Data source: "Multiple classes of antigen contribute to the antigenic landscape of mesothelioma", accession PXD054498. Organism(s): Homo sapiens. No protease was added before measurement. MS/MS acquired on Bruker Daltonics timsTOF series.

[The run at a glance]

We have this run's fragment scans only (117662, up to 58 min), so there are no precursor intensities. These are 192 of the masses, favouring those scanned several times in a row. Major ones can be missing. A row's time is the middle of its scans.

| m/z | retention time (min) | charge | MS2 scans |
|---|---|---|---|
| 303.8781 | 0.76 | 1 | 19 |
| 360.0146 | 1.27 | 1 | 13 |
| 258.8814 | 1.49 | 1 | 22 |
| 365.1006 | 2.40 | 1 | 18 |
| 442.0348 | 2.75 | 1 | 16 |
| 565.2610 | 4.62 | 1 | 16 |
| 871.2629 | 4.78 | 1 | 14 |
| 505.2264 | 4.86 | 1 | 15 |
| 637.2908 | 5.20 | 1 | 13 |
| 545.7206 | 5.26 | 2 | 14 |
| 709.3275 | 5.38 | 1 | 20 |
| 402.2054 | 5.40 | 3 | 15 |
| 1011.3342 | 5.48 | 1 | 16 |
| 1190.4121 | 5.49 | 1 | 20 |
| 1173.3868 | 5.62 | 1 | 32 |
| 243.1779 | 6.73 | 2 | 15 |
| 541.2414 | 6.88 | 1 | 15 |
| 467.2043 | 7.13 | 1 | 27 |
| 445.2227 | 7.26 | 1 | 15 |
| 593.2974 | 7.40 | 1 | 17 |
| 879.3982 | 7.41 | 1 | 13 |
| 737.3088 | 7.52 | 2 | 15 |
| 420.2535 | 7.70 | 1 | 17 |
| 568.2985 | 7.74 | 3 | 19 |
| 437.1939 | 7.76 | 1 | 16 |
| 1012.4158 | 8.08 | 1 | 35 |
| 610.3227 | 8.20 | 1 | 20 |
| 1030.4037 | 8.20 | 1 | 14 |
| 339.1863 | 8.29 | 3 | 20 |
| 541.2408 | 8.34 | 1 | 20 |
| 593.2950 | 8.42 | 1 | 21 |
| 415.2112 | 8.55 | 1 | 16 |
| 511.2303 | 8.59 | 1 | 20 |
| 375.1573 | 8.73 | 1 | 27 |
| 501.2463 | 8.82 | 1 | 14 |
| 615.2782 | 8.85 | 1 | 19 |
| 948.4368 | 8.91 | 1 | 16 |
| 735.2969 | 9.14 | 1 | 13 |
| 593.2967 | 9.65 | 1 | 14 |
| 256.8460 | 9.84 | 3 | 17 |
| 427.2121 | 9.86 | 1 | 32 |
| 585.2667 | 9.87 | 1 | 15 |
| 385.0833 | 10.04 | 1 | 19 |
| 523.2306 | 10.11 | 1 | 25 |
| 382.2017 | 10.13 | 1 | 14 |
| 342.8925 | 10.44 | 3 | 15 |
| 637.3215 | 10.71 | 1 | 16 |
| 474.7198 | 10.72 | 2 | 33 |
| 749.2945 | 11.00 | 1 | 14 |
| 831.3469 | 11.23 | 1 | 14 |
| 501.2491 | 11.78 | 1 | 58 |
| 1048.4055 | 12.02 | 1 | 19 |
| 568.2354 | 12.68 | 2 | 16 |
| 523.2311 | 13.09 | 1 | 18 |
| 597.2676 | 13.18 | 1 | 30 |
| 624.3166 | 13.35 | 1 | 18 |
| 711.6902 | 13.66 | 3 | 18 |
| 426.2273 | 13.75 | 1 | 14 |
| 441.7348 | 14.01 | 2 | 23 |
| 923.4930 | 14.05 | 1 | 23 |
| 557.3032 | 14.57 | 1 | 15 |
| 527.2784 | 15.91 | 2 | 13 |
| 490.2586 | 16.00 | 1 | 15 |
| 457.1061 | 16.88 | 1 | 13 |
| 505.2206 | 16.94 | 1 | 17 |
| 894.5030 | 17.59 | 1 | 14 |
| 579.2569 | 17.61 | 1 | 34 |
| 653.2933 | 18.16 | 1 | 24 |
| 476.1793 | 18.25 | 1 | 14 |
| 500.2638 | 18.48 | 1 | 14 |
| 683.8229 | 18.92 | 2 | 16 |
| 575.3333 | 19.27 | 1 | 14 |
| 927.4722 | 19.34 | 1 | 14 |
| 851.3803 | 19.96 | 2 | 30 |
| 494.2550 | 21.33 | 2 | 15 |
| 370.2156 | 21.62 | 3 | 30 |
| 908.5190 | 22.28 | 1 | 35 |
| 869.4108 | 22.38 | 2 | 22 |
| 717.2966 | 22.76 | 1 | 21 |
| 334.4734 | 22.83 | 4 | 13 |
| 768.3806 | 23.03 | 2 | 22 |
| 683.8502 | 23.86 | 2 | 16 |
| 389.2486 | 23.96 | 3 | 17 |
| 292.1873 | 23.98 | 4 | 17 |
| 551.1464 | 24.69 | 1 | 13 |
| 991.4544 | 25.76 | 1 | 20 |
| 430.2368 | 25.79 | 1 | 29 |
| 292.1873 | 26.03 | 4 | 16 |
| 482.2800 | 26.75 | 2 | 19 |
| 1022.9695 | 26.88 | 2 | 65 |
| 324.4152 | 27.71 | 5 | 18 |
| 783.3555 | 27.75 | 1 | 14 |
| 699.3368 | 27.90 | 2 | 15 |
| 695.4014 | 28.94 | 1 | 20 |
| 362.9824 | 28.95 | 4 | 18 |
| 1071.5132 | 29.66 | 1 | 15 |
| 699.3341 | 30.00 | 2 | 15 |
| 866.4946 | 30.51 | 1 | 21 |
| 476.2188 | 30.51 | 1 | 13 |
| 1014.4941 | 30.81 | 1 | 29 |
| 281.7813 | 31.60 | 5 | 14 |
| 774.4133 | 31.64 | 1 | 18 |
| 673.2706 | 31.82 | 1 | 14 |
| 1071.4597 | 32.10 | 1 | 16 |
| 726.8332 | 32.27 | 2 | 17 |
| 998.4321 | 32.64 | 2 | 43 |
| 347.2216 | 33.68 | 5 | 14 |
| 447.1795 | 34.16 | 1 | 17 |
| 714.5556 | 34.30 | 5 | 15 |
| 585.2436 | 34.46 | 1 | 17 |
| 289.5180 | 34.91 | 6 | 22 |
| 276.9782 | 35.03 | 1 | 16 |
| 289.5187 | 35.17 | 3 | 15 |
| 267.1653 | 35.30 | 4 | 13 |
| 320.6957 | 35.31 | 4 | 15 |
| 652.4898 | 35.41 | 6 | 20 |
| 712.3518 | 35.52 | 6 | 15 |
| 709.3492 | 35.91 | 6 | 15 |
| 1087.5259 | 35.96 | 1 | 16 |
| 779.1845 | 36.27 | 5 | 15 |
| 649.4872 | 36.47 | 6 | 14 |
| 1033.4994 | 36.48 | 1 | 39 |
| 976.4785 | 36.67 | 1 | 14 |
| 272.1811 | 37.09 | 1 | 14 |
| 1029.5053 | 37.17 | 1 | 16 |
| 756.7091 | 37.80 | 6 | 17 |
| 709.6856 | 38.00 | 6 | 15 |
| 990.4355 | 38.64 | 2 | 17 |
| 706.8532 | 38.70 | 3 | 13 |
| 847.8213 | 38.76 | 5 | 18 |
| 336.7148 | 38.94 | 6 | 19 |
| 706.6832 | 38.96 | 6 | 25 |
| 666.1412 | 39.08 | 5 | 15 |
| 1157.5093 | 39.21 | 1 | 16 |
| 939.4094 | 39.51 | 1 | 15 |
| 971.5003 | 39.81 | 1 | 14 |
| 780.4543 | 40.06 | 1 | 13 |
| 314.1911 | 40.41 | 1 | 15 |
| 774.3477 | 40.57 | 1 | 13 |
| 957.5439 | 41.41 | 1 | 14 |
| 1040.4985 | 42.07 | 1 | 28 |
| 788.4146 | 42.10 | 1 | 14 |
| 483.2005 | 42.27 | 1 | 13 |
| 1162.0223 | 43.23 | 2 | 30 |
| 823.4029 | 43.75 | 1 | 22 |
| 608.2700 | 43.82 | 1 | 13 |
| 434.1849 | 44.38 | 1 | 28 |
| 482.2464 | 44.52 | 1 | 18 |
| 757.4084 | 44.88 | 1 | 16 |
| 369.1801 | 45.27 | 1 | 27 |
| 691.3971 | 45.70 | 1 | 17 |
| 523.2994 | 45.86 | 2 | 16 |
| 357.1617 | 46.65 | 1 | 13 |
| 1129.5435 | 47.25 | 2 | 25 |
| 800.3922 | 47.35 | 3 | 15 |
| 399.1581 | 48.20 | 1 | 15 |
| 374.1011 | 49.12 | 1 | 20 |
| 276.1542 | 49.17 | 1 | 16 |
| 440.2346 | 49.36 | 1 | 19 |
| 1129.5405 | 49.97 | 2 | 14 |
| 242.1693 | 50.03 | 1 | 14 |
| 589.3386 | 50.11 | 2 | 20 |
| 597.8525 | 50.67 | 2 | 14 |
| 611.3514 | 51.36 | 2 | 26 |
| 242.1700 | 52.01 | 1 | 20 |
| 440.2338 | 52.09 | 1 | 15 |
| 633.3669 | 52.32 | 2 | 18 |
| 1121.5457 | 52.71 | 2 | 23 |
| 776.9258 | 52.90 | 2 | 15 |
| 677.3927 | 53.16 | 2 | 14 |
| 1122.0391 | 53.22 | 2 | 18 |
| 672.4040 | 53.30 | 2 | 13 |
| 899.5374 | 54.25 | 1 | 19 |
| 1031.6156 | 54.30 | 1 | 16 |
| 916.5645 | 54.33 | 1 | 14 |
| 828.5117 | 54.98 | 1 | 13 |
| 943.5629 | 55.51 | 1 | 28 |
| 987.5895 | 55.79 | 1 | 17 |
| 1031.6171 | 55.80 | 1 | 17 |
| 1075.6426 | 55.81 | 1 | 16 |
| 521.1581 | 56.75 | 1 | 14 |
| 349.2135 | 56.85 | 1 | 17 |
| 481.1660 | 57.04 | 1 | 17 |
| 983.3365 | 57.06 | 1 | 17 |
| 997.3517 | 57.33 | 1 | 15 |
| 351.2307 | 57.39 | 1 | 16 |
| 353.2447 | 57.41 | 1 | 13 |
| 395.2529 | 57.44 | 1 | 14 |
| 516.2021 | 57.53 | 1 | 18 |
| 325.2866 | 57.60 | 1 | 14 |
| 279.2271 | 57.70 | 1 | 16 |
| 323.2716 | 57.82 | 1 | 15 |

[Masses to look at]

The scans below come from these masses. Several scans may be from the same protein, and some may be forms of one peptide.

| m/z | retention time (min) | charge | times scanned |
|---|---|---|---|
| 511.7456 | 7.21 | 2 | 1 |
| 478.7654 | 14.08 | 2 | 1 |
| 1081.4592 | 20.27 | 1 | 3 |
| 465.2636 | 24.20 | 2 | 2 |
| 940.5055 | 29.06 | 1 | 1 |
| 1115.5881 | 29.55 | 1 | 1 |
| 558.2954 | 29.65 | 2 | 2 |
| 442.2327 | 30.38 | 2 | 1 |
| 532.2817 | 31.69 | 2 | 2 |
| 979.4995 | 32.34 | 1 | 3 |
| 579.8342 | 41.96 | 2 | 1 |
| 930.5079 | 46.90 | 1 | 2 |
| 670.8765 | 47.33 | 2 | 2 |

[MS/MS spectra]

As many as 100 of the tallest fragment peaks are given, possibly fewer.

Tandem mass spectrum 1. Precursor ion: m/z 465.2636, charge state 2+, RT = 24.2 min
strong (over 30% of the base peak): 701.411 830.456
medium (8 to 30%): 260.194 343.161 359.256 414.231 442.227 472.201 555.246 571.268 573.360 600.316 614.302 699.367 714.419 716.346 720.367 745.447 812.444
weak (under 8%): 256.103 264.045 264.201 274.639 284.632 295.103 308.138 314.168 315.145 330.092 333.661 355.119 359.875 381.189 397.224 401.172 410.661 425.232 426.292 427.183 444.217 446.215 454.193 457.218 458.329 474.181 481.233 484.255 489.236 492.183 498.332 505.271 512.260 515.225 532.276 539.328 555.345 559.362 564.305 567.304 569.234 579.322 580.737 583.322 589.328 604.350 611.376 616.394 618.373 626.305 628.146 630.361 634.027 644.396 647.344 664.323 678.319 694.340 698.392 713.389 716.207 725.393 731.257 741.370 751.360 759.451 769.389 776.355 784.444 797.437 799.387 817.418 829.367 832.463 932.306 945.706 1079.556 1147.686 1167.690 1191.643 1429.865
Putative peptide: VEGADVVKL - confident
Protein: Hexokinase-1 (HK1, P19367)
Explained peaks: 260.19 -> y2 | 359.26 -> y3 | 458.33 -> y4 | 573.36 -> y5 | 644.40 -> y6 | 701.41 -> y7 | 830.46 -> y8 | 472.20 -> b5 | 571.27 -> b6 | 555.35 -> y5-H2O | 812.44 -> y8-H2O | 454.19 -> b5-H2O | 314.17 -> internal DVV | 343.16 -> internal GADV

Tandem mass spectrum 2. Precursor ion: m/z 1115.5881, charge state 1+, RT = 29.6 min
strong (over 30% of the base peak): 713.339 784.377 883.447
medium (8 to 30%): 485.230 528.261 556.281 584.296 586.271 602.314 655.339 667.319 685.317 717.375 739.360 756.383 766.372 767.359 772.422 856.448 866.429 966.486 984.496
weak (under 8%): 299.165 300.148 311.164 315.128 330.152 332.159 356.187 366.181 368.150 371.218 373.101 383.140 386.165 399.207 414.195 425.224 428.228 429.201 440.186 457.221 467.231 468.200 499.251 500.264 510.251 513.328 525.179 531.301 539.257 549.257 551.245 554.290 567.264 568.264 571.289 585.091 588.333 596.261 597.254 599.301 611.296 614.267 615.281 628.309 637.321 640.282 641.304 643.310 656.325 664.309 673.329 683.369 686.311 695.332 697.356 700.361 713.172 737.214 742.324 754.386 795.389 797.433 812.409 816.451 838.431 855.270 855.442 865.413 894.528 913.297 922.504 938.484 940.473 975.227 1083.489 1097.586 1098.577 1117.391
Putative peptide: AEVVEGQAVTL - confident
Protein: Sialoadhesin (SIGLEC1, Q9BZZ2)
Explained peaks: 531.30 -> y5 | 588.33 -> y6 | 717.38 -> y7 | 816.45 -> y8 | 300.15 -> b3 | 528.26 -> b5 | 713.34 -> b7 | 784.38 -> b8 | 883.45 -> b9 | 984.50 -> b10 | 700.36 -> y7-NH3 | 510.25 -> b5-H2O | 567.26 -> b6-H2O | 695.33 -> b7-H2O | 766.37 -> b8-H2O | 767.36 -> b8-NH3 | 866.43 -> b9-NH3 | 966.49 -> b10-H2O | 500.26 -> a5 | 756.38 -> a8 | 855.44 -> a9 | 1097.59 -> p-H2O | 1098.58 -> p-NH3 | 299.17 -> internal QAV | 315.13 -> internal EGQ | 356.19 -> internal GQAV | 386.17 -> internal EGQA | 414.20 -> internal VEGQ | 457.22 -> internal EVVE

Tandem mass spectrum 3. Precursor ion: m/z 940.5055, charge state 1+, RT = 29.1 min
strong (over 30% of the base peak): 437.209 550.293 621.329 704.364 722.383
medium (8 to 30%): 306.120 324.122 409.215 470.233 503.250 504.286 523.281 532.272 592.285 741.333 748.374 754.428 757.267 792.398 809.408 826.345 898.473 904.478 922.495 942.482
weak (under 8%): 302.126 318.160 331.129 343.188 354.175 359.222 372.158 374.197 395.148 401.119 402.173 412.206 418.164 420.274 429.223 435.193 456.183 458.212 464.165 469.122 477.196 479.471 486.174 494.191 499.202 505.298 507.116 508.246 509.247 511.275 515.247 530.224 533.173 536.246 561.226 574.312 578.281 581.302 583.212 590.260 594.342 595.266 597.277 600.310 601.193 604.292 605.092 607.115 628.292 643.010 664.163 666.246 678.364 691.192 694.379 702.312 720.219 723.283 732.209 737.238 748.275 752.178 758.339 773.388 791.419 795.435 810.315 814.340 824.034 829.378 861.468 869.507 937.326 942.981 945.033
Putative peptide: GEHLLATSL - confident
Protein: Sialoadhesin (SIGLEC1, Q9BZZ2)
Explained peaks: 504.29 -> y5 | 754.43 -> y7 | 324.12 -> b3 | 437.21 -> b4 | 550.29 -> b5 | 621.33 -> b6 | 722.38 -> b7 | 809.41 -> b8 | 532.27 -> b5-H2O | 704.36 -> b7-H2O | 791.42 -> b8-H2O | 409.22 -> a4 | 694.38 -> a7 | 922.50 -> p-H2O | 505.30 -> y5 isotope

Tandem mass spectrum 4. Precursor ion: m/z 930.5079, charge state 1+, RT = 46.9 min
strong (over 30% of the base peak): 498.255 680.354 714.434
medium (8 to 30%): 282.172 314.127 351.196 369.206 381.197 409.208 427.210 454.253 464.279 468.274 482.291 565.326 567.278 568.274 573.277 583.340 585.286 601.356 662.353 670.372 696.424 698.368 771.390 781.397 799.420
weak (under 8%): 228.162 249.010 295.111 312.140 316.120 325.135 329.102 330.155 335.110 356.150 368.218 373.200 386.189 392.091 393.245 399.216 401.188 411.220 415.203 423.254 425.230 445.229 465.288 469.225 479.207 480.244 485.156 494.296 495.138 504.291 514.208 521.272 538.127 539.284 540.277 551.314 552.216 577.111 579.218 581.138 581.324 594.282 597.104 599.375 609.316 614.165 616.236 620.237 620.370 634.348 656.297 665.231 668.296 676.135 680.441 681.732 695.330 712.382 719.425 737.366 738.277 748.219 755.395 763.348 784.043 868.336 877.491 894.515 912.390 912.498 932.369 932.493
Putative peptide: SEPLASLTL - confident
Protein: Sialoadhesin (SIGLEC1, Q9BZZ2)
Explained peaks: 504.29 -> y5 | 714.43 -> y7 | 314.13 -> b3 | 427.21 -> b4 | 498.26 -> b5 | 585.29 -> b6 | 698.37 -> b7 | 799.42 -> b8 | 599.38 -> y6-H2O | 696.42 -> y7-H2O | 409.21 -> b4-H2O | 480.24 -> b5-H2O | 567.28 -> b6-H2O | 680.35 -> b7-H2O | 781.40 -> b8-H2O | 399.22 -> a4 | 670.37 -> a7 | 912.50 -> p-H2O | 369.21 -> internal PLAS | 373.20 -> internal ASLT | 411.22 -> internal EPLA | 482.29 -> internal PLASL | 583.34 -> internal PLASLT | 568.27 -> b6-H2O isotope

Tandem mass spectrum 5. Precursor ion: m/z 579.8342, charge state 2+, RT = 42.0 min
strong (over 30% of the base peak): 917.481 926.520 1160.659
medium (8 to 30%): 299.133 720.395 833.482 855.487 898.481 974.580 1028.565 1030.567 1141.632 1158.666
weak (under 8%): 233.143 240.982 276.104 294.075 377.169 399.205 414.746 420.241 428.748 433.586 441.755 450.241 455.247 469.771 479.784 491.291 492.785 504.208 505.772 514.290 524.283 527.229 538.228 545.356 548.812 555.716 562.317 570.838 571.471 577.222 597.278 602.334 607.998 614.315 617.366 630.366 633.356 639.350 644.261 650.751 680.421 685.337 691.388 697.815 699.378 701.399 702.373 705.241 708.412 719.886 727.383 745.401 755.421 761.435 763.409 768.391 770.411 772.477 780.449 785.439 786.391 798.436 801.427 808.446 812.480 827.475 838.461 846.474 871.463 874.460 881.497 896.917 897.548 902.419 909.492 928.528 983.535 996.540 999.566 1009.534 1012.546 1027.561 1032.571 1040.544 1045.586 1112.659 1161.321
Putative peptide: KIFRYFATL - confident
Protein: Calcium uptake protein 1, mitochondrial (MICU1, Q9BPX6)
Explained peaks: 233.14 -> y2 | 614.32 -> y5 | 770.41 -> y6 | 917.48 -> y7 | 1030.57 -> y8 | 545.36 -> b4 | 708.41 -> b5 | 855.49 -> b6 | 926.52 -> b7 | 1027.56 -> b8 | 514.29 -> b8^2+ | 450.24 -> y7-H2O^2+ | 1012.55 -> y8-H2O | 691.39 -> b5-NH3 | 838.46 -> b6-NH3 | 909.49 -> b7-NH3 | 455.25 -> b7-NH3^2+ | 1009.53 -> b8-H2O | 505.77 -> b8-NH3^2+ | 680.42 -> a5 | 999.57 -> a8 | 570.84 -> p-H2O^2+ | 1158.67 -> p

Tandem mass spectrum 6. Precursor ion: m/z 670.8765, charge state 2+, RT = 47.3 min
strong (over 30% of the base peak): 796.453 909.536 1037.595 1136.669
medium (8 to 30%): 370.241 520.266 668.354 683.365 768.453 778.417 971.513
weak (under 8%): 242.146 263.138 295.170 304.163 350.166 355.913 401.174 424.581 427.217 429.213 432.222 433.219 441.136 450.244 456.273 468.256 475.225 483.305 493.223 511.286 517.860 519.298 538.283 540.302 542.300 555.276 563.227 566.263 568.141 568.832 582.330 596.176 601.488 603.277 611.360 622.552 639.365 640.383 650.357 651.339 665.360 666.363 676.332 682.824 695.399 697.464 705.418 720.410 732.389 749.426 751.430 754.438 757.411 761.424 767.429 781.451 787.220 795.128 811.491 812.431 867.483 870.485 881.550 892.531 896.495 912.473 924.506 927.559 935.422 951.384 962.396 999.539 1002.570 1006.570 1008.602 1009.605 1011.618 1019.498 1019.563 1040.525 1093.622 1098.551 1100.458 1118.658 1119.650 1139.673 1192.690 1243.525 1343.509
Putative peptide: KIQPDTIIQVW - confident
Protein: Beta-hexosaminidase subunit alpha (HEXA, P06865)
Explained peaks: 304.16 -> y2 | 432.22 -> y3 | 971.51 -> y8 | 370.24 -> b3 | 582.33 -> b5 | 683.37 -> b6 | 796.45 -> b7 | 909.54 -> b8 | 1037.60 -> b9 | 519.30 -> b9^2+ | 1136.67 -> b10 | 568.83 -> b10^2+ | 665.36 -> b6-H2O | 1019.56 -> b9-H2O | 1118.66 -> b10-H2O | 1119.65 -> b10-NH3 | 768.45 -> a7 | 881.55 -> a8 | 1009.61 -> a9 | 242.15 -> internal IQ | 427.22 -> internal PDTI | 456.27 -> internal TIIQ | 540.30 -> internal PDTII | 668.35 -> internal PDTIIQ | 433.22 -> y3 isotope

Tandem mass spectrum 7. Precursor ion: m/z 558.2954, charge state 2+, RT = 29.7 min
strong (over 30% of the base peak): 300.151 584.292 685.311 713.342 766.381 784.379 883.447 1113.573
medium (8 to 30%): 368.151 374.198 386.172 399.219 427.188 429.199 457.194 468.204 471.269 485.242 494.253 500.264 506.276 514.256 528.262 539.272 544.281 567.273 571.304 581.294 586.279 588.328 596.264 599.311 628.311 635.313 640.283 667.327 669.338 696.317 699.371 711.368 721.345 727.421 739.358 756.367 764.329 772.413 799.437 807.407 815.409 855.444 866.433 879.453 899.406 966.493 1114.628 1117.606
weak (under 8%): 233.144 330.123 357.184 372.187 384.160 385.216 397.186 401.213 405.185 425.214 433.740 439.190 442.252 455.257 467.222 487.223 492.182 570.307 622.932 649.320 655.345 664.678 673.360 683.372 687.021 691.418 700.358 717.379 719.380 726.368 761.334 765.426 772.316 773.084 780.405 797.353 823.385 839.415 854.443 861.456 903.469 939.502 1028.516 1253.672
The same neutral mass as scan 2, in a different charge state and at about the same time. Recurring here: that scan's b3, b5, b7, b8, b9, y6 and y7.
Putative peptide: AEVVEGQAVTL - confident
Protein: Sialoadhesin (SIGLEC1, Q9BZZ2)
Explained peaks: 233.14 -> y2 | 588.33 -> y6 | 717.38 -> y7 | 300.15 -> b3 | 399.22 -> b4 | 528.26 -> b5 | 713.34 -> b7 | 784.38 -> b8 | 883.45 -> b9 | 570.31 -> y6-H2O | 571.30 -> y6-NH3 | 699.37 -> y7-H2O | 700.36 -> y7-NH3 | 567.27 -> b6-H2O | 696.32 -> b7-NH3 | 766.38 -> b8-H2O | 866.43 -> b9-NH3 | 966.49 -> b10-H2O | 500.26 -> a5 | 855.44 -> a9

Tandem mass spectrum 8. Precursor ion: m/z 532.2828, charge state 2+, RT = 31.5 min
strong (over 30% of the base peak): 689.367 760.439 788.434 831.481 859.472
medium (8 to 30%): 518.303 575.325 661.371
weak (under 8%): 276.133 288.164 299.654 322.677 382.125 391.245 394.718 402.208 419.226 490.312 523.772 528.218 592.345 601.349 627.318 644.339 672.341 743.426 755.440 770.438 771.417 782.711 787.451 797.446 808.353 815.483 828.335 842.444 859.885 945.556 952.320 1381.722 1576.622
Putative peptide: RVYVGNVAW - confident
Protein: 3 beta-hydroxysteroid dehydrogenase type 7 (HSD3B7, Q9H2F3)
Explained peaks: 276.13 -> y2 | 518.30 -> b4 | 575.33 -> b5 | 288.16 -> b5^2+ | 689.37 -> b6 | 788.43 -> b7 | 394.72 -> b7^2+ | 859.47 -> b8 | 402.21 -> b3-NH3 | 672.34 -> b6-NH3 | 771.42 -> b7-NH3 | 842.44 -> b8-NH3 | 391.25 -> a3 | 490.31 -> a4 | 661.37 -> a6 | 760.44 -> a7 | 831.48 -> a8 | 523.77 -> p-NH3^2+ | 419.23 -> internal VYVG

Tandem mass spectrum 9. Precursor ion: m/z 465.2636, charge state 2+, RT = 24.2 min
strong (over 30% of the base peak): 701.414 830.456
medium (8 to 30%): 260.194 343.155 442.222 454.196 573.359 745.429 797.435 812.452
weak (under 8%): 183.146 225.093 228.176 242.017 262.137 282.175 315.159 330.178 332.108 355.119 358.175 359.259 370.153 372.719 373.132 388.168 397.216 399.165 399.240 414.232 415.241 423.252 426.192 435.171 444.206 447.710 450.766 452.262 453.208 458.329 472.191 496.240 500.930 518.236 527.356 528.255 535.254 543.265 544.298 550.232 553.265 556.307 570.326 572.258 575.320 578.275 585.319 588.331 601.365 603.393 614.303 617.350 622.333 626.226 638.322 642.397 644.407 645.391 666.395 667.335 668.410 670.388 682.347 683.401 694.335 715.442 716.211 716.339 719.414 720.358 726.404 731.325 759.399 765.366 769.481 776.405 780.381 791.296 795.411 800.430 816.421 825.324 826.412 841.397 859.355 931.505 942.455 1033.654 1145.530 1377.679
The same precursor as scan 1 and at about the same time. The peaks in common include that scan's b5, y2, y3, y4, y5, y6, y7 and y8.
Putative peptide: VEGADVVKL - confident
Protein: Hexokinase-1 (HK1, P19367)
Explained peaks: 260.19 -> y2 | 359.26 -> y3 | 458.33 -> y4 | 573.36 -> y5 | 644.41 -> y6 | 701.41 -> y7 | 830.46 -> y8 | 472.19 -> b5 | 683.40 -> y7-H2O | 812.45 -> y8-H2O | 454.20 -> b5-H2O | 553.27 -> b6-H2O | 444.21 -> a5 | 343.16 -> internal GADV | 373.13 -> internal EGAD

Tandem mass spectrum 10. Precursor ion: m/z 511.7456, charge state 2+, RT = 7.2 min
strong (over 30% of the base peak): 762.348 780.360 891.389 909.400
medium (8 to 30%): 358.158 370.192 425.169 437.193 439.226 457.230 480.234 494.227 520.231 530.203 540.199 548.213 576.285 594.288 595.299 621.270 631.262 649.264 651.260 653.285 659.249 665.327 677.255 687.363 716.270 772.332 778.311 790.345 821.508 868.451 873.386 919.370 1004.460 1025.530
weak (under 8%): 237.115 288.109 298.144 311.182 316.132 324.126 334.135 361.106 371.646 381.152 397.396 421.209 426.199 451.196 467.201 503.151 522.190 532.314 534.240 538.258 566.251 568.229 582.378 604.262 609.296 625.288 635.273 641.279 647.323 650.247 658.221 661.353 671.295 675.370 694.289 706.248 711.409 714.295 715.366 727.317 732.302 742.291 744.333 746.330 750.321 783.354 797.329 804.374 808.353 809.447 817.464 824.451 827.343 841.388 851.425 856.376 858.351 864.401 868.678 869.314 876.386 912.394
Putative peptide: LEDAHSHTL - confident
Protein: Sialoadhesin (SIGLEC1, Q9BZZ2)
Explained peaks: 457.23 -> y4 | 594.29 -> y5 | 665.33 -> y6 | 780.36 -> y7 | 909.40 -> y8 | 358.16 -> b3 | 566.25 -> b5 | 653.29 -> b6 | 790.35 -> b7 | 891.39 -> b8 | 439.23 -> y4-H2O | 576.29 -> y5-H2O | 647.32 -> y6-H2O | 762.35 -> y7-H2O | 635.27 -> b6-H2O | 772.33 -> b7-H2O | 873.39 -> b8-H2O | 437.19 -> b8-H2O^2+ | 538.26 -> a5 | 625.29 -> a6 | 324.13 -> internal DAH | 595.30 -> y5 isotope

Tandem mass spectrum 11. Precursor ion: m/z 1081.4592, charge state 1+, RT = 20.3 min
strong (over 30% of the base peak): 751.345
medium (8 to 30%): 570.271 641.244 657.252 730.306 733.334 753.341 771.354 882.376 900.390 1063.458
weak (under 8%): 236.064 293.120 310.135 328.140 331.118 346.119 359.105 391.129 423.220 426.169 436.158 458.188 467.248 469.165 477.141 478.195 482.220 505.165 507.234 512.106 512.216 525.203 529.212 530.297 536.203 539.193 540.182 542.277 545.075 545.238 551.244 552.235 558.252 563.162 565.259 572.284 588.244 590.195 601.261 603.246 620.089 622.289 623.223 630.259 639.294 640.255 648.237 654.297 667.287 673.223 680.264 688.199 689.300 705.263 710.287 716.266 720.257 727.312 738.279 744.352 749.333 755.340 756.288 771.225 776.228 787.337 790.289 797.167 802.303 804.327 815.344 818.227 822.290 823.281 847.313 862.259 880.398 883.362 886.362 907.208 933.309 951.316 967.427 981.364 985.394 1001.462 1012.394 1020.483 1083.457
Putative peptide: NSEPETLEY - confident
Protein: Diacylglycerol kinase delta (DGKD, Q16760)
Explained peaks: 654.30 -> y5 | 751.35 -> y6 | 880.40 -> y7 | 967.43 -> y8 | 331.12 -> b3 | 771.35 -> b7 | 900.39 -> b8 | 507.23 -> y4-H2O | 733.33 -> y6-H2O | 540.18 -> b5-NH3 | 640.26 -> b6-H2O | 641.24 -> b6-NH3 | 753.34 -> b7-H2O | 882.38 -> b8-H2O | 883.36 -> b8-NH3 | 1063.46 -> p-H2O | 570.27 -> internal PETLE

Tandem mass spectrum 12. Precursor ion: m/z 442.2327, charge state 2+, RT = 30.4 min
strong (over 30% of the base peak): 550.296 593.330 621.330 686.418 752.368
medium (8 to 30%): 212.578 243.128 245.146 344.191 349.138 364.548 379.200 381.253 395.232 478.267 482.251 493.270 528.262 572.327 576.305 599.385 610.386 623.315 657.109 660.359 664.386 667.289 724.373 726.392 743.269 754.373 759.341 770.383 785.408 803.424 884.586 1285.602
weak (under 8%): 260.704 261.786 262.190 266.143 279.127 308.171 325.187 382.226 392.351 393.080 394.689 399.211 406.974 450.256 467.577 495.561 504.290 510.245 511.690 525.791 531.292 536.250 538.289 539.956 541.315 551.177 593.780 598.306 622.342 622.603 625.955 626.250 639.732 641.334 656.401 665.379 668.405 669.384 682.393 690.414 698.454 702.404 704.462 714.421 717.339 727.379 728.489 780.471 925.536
Putative peptide: LEIHGAML - confident
Protein: Sialoadhesin (SIGLEC1, Q9BZZ2)
Explained peaks: 528.26 -> y5 | 641.33 -> y6 | 770.38 -> y7 | 243.13 -> b2 | 493.27 -> b4 | 550.30 -> b5 | 621.33 -> b6 | 752.37 -> b7 | 593.33 -> a6 | 724.37 -> a7 | 308.17 -> internal IHG | 379.20 -> internal IHGA | 622.34 -> b6 isotope

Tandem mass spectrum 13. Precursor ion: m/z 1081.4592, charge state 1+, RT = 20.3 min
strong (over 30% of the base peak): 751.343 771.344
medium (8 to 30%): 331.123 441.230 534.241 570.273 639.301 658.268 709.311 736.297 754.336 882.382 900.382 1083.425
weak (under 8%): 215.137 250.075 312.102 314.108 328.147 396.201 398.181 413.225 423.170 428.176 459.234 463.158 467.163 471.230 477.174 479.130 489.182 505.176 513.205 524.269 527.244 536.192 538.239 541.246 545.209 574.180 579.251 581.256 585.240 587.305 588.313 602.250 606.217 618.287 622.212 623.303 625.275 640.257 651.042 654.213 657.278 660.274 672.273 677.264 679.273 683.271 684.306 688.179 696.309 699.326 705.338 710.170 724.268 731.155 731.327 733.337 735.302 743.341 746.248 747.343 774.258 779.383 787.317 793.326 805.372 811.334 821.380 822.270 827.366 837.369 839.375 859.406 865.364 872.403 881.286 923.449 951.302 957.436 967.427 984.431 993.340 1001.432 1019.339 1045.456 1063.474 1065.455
The same precursor as scan 11 and at about the same time. Shared peaks include scan 11's b3, b7, b8, y6 and y8.
Putative peptide: NSEPETLEY - confident
Protein: Diacylglycerol kinase delta (DGKD, Q16760)
Explained peaks: 751.34 -> y6 | 967.43 -> y8 | 331.12 -> b3 | 428.18 -> b4 | 658.27 -> b6 | 771.34 -> b7 | 900.38 -> b8 | 733.34 -> y6-H2O | 640.26 -> b6-H2O | 754.34 -> b7-NH3 | 882.38 -> b8-H2O | 872.40 -> a8 | 1063.47 -> p-H2O | 328.15 -> internal PET | 441.23 -> internal PETL | 570.27 -> internal PETLE

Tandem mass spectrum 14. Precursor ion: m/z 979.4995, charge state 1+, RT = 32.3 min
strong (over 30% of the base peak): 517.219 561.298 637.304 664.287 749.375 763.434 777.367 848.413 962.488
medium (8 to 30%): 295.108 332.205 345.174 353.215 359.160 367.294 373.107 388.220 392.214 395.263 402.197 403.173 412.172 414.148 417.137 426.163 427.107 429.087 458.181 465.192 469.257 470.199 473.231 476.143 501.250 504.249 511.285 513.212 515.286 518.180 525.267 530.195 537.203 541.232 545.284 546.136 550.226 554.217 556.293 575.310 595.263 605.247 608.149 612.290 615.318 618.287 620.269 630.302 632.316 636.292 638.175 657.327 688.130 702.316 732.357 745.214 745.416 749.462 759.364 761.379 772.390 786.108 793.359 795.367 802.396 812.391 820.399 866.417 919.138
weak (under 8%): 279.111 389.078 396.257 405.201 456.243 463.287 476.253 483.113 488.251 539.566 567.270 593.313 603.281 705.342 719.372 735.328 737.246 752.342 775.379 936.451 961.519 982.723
Putative peptide: SEKGDFIAL - confident
Protein: Hexokinase-1 (HK1, P19367)
Explained peaks: 463.29 -> y4 | 763.43 -> y7 | 345.17 -> b3 | 402.20 -> b4 | 517.22 -> b5 | 664.29 -> b6 | 777.37 -> b7 | 848.41 -> b8 | 745.42 -> y7-H2O | 759.36 -> b7-H2O | 636.29 -> a6 | 749.38 -> a7 | 962.49 -> p-NH3

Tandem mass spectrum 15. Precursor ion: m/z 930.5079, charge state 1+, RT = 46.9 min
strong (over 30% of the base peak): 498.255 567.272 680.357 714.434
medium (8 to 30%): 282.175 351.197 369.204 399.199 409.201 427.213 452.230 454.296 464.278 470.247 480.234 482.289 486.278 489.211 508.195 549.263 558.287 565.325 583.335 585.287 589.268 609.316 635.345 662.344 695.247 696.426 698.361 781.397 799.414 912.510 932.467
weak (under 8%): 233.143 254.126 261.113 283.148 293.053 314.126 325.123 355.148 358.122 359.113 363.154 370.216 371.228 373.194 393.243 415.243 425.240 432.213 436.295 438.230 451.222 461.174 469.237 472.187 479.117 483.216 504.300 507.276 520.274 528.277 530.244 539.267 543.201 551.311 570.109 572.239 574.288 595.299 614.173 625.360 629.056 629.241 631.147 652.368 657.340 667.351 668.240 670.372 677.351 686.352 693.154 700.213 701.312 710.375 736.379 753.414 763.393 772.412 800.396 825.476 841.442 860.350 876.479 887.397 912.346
The same precursor as scan 4 and at about the same time. Shared peaks include that scan's b3, b4, b5, b6, b7, b8, y5 and y7.
Putative peptide: SEPLASLTL - confident
Protein: Sialoadhesin (SIGLEC1, Q9BZZ2)
Explained peaks: 233.14 -> y2 | 504.30 -> y5 | 714.43 -> y7 | 314.13 -> b3 | 427.21 -> b4 | 498.26 -> b5 | 585.29 -> b6 | 698.36 -> b7 | 799.41 -> b8 | 415.24 -> y4-H2O | 486.28 -> y5-H2O | 696.43 -> y7-H2O | 825.48 -> y8-H2O | 409.20 -> b4-H2O | 480.23 -> b5-H2O | 567.27 -> b6-H2O | 680.36 -> b7-H2O | 781.40 -> b8-H2O | 670.37 -> a7 | 912.51 -> p-H2O | 282.18 -> internal PLA | 369.20 -> internal PLAS | 482.29 -> internal PLASL | 583.34 -> internal PLASLT

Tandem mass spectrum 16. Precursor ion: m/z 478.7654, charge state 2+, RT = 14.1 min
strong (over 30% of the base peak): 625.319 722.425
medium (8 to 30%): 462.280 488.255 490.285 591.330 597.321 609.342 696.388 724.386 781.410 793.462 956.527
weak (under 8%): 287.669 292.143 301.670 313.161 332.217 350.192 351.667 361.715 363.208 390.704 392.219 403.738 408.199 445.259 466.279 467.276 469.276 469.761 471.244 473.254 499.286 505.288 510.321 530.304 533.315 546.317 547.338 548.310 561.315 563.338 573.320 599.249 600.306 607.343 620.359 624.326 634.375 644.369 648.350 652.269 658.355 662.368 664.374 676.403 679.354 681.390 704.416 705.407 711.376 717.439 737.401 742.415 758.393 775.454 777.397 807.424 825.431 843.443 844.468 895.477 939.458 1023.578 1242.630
Putative peptide: YAPRHVTL - confident
Protein: Sialoadhesin (SIGLEC1, Q9BZZ2)
Explained peaks: 332.22 -> y3 | 469.28 -> y4 | 722.43 -> y6 | 361.72 -> y6^2+ | 793.46 -> y7 | 488.26 -> b4 | 625.32 -> b5 | 313.16 -> b5^2+ | 724.39 -> b6 | 825.43 -> b7 | 704.42 -> y6-H2O | 705.41 -> y6-NH3 | 775.45 -> y7-H2O | 807.42 -> b7-H2O | 597.32 -> a5 | 696.39 -> a6 | 469.76 -> p-H2O^2+ | 956.53 -> p | 490.29 -> internal PRHV | 591.33 -> internal PRHVT

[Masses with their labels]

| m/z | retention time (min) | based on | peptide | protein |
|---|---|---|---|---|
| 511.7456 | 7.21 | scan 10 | LEDAHSHTL | SIGLEC1 |
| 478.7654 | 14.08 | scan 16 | YAPRHVTL | SIGLEC1 |
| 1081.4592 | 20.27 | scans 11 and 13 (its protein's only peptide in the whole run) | NSEPETLEY | DGKD (rests on one peptide) |
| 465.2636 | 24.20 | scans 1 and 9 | VEGADVVKL | HK1 |
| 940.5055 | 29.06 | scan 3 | GEHLLATSL | SIGLEC1 |
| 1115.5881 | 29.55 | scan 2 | AEVVEGQAVTL | SIGLEC1 |
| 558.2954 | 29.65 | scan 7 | AEVVEGQAVTL | SIGLEC1 |
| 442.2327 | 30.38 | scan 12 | LEIHGAML | SIGLEC1 |
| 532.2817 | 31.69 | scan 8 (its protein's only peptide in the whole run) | RVYVGNVAW | HSD3B7 (rests on one peptide) |
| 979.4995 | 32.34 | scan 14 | SEKGDFIAL | HK1 |
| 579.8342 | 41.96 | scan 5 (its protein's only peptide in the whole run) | KIFRYFATL | MICU1 (rests on one peptide) |
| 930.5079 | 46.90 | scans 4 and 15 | SEPLASLTL | SIGLEC1 |
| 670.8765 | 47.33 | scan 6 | KIQPDTIIQVW | HEXA |

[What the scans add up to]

- Scans 1, 9 and 14: 2 peptides of Hexokinase-1 (HK1, P19367). These scans cover residues 75-83 and 180-188 of its 917 residues.
- Scans 2, 3, 4, 7, 10, 12, 15 and 16: 6 peptides of Sialoadhesin (SIGLEC1, Q9BZZ2). These scans cover residues 367-375, 519-529, 832-840, 982-989, 1052-1059 and 1558-1566 of its 1709 residues.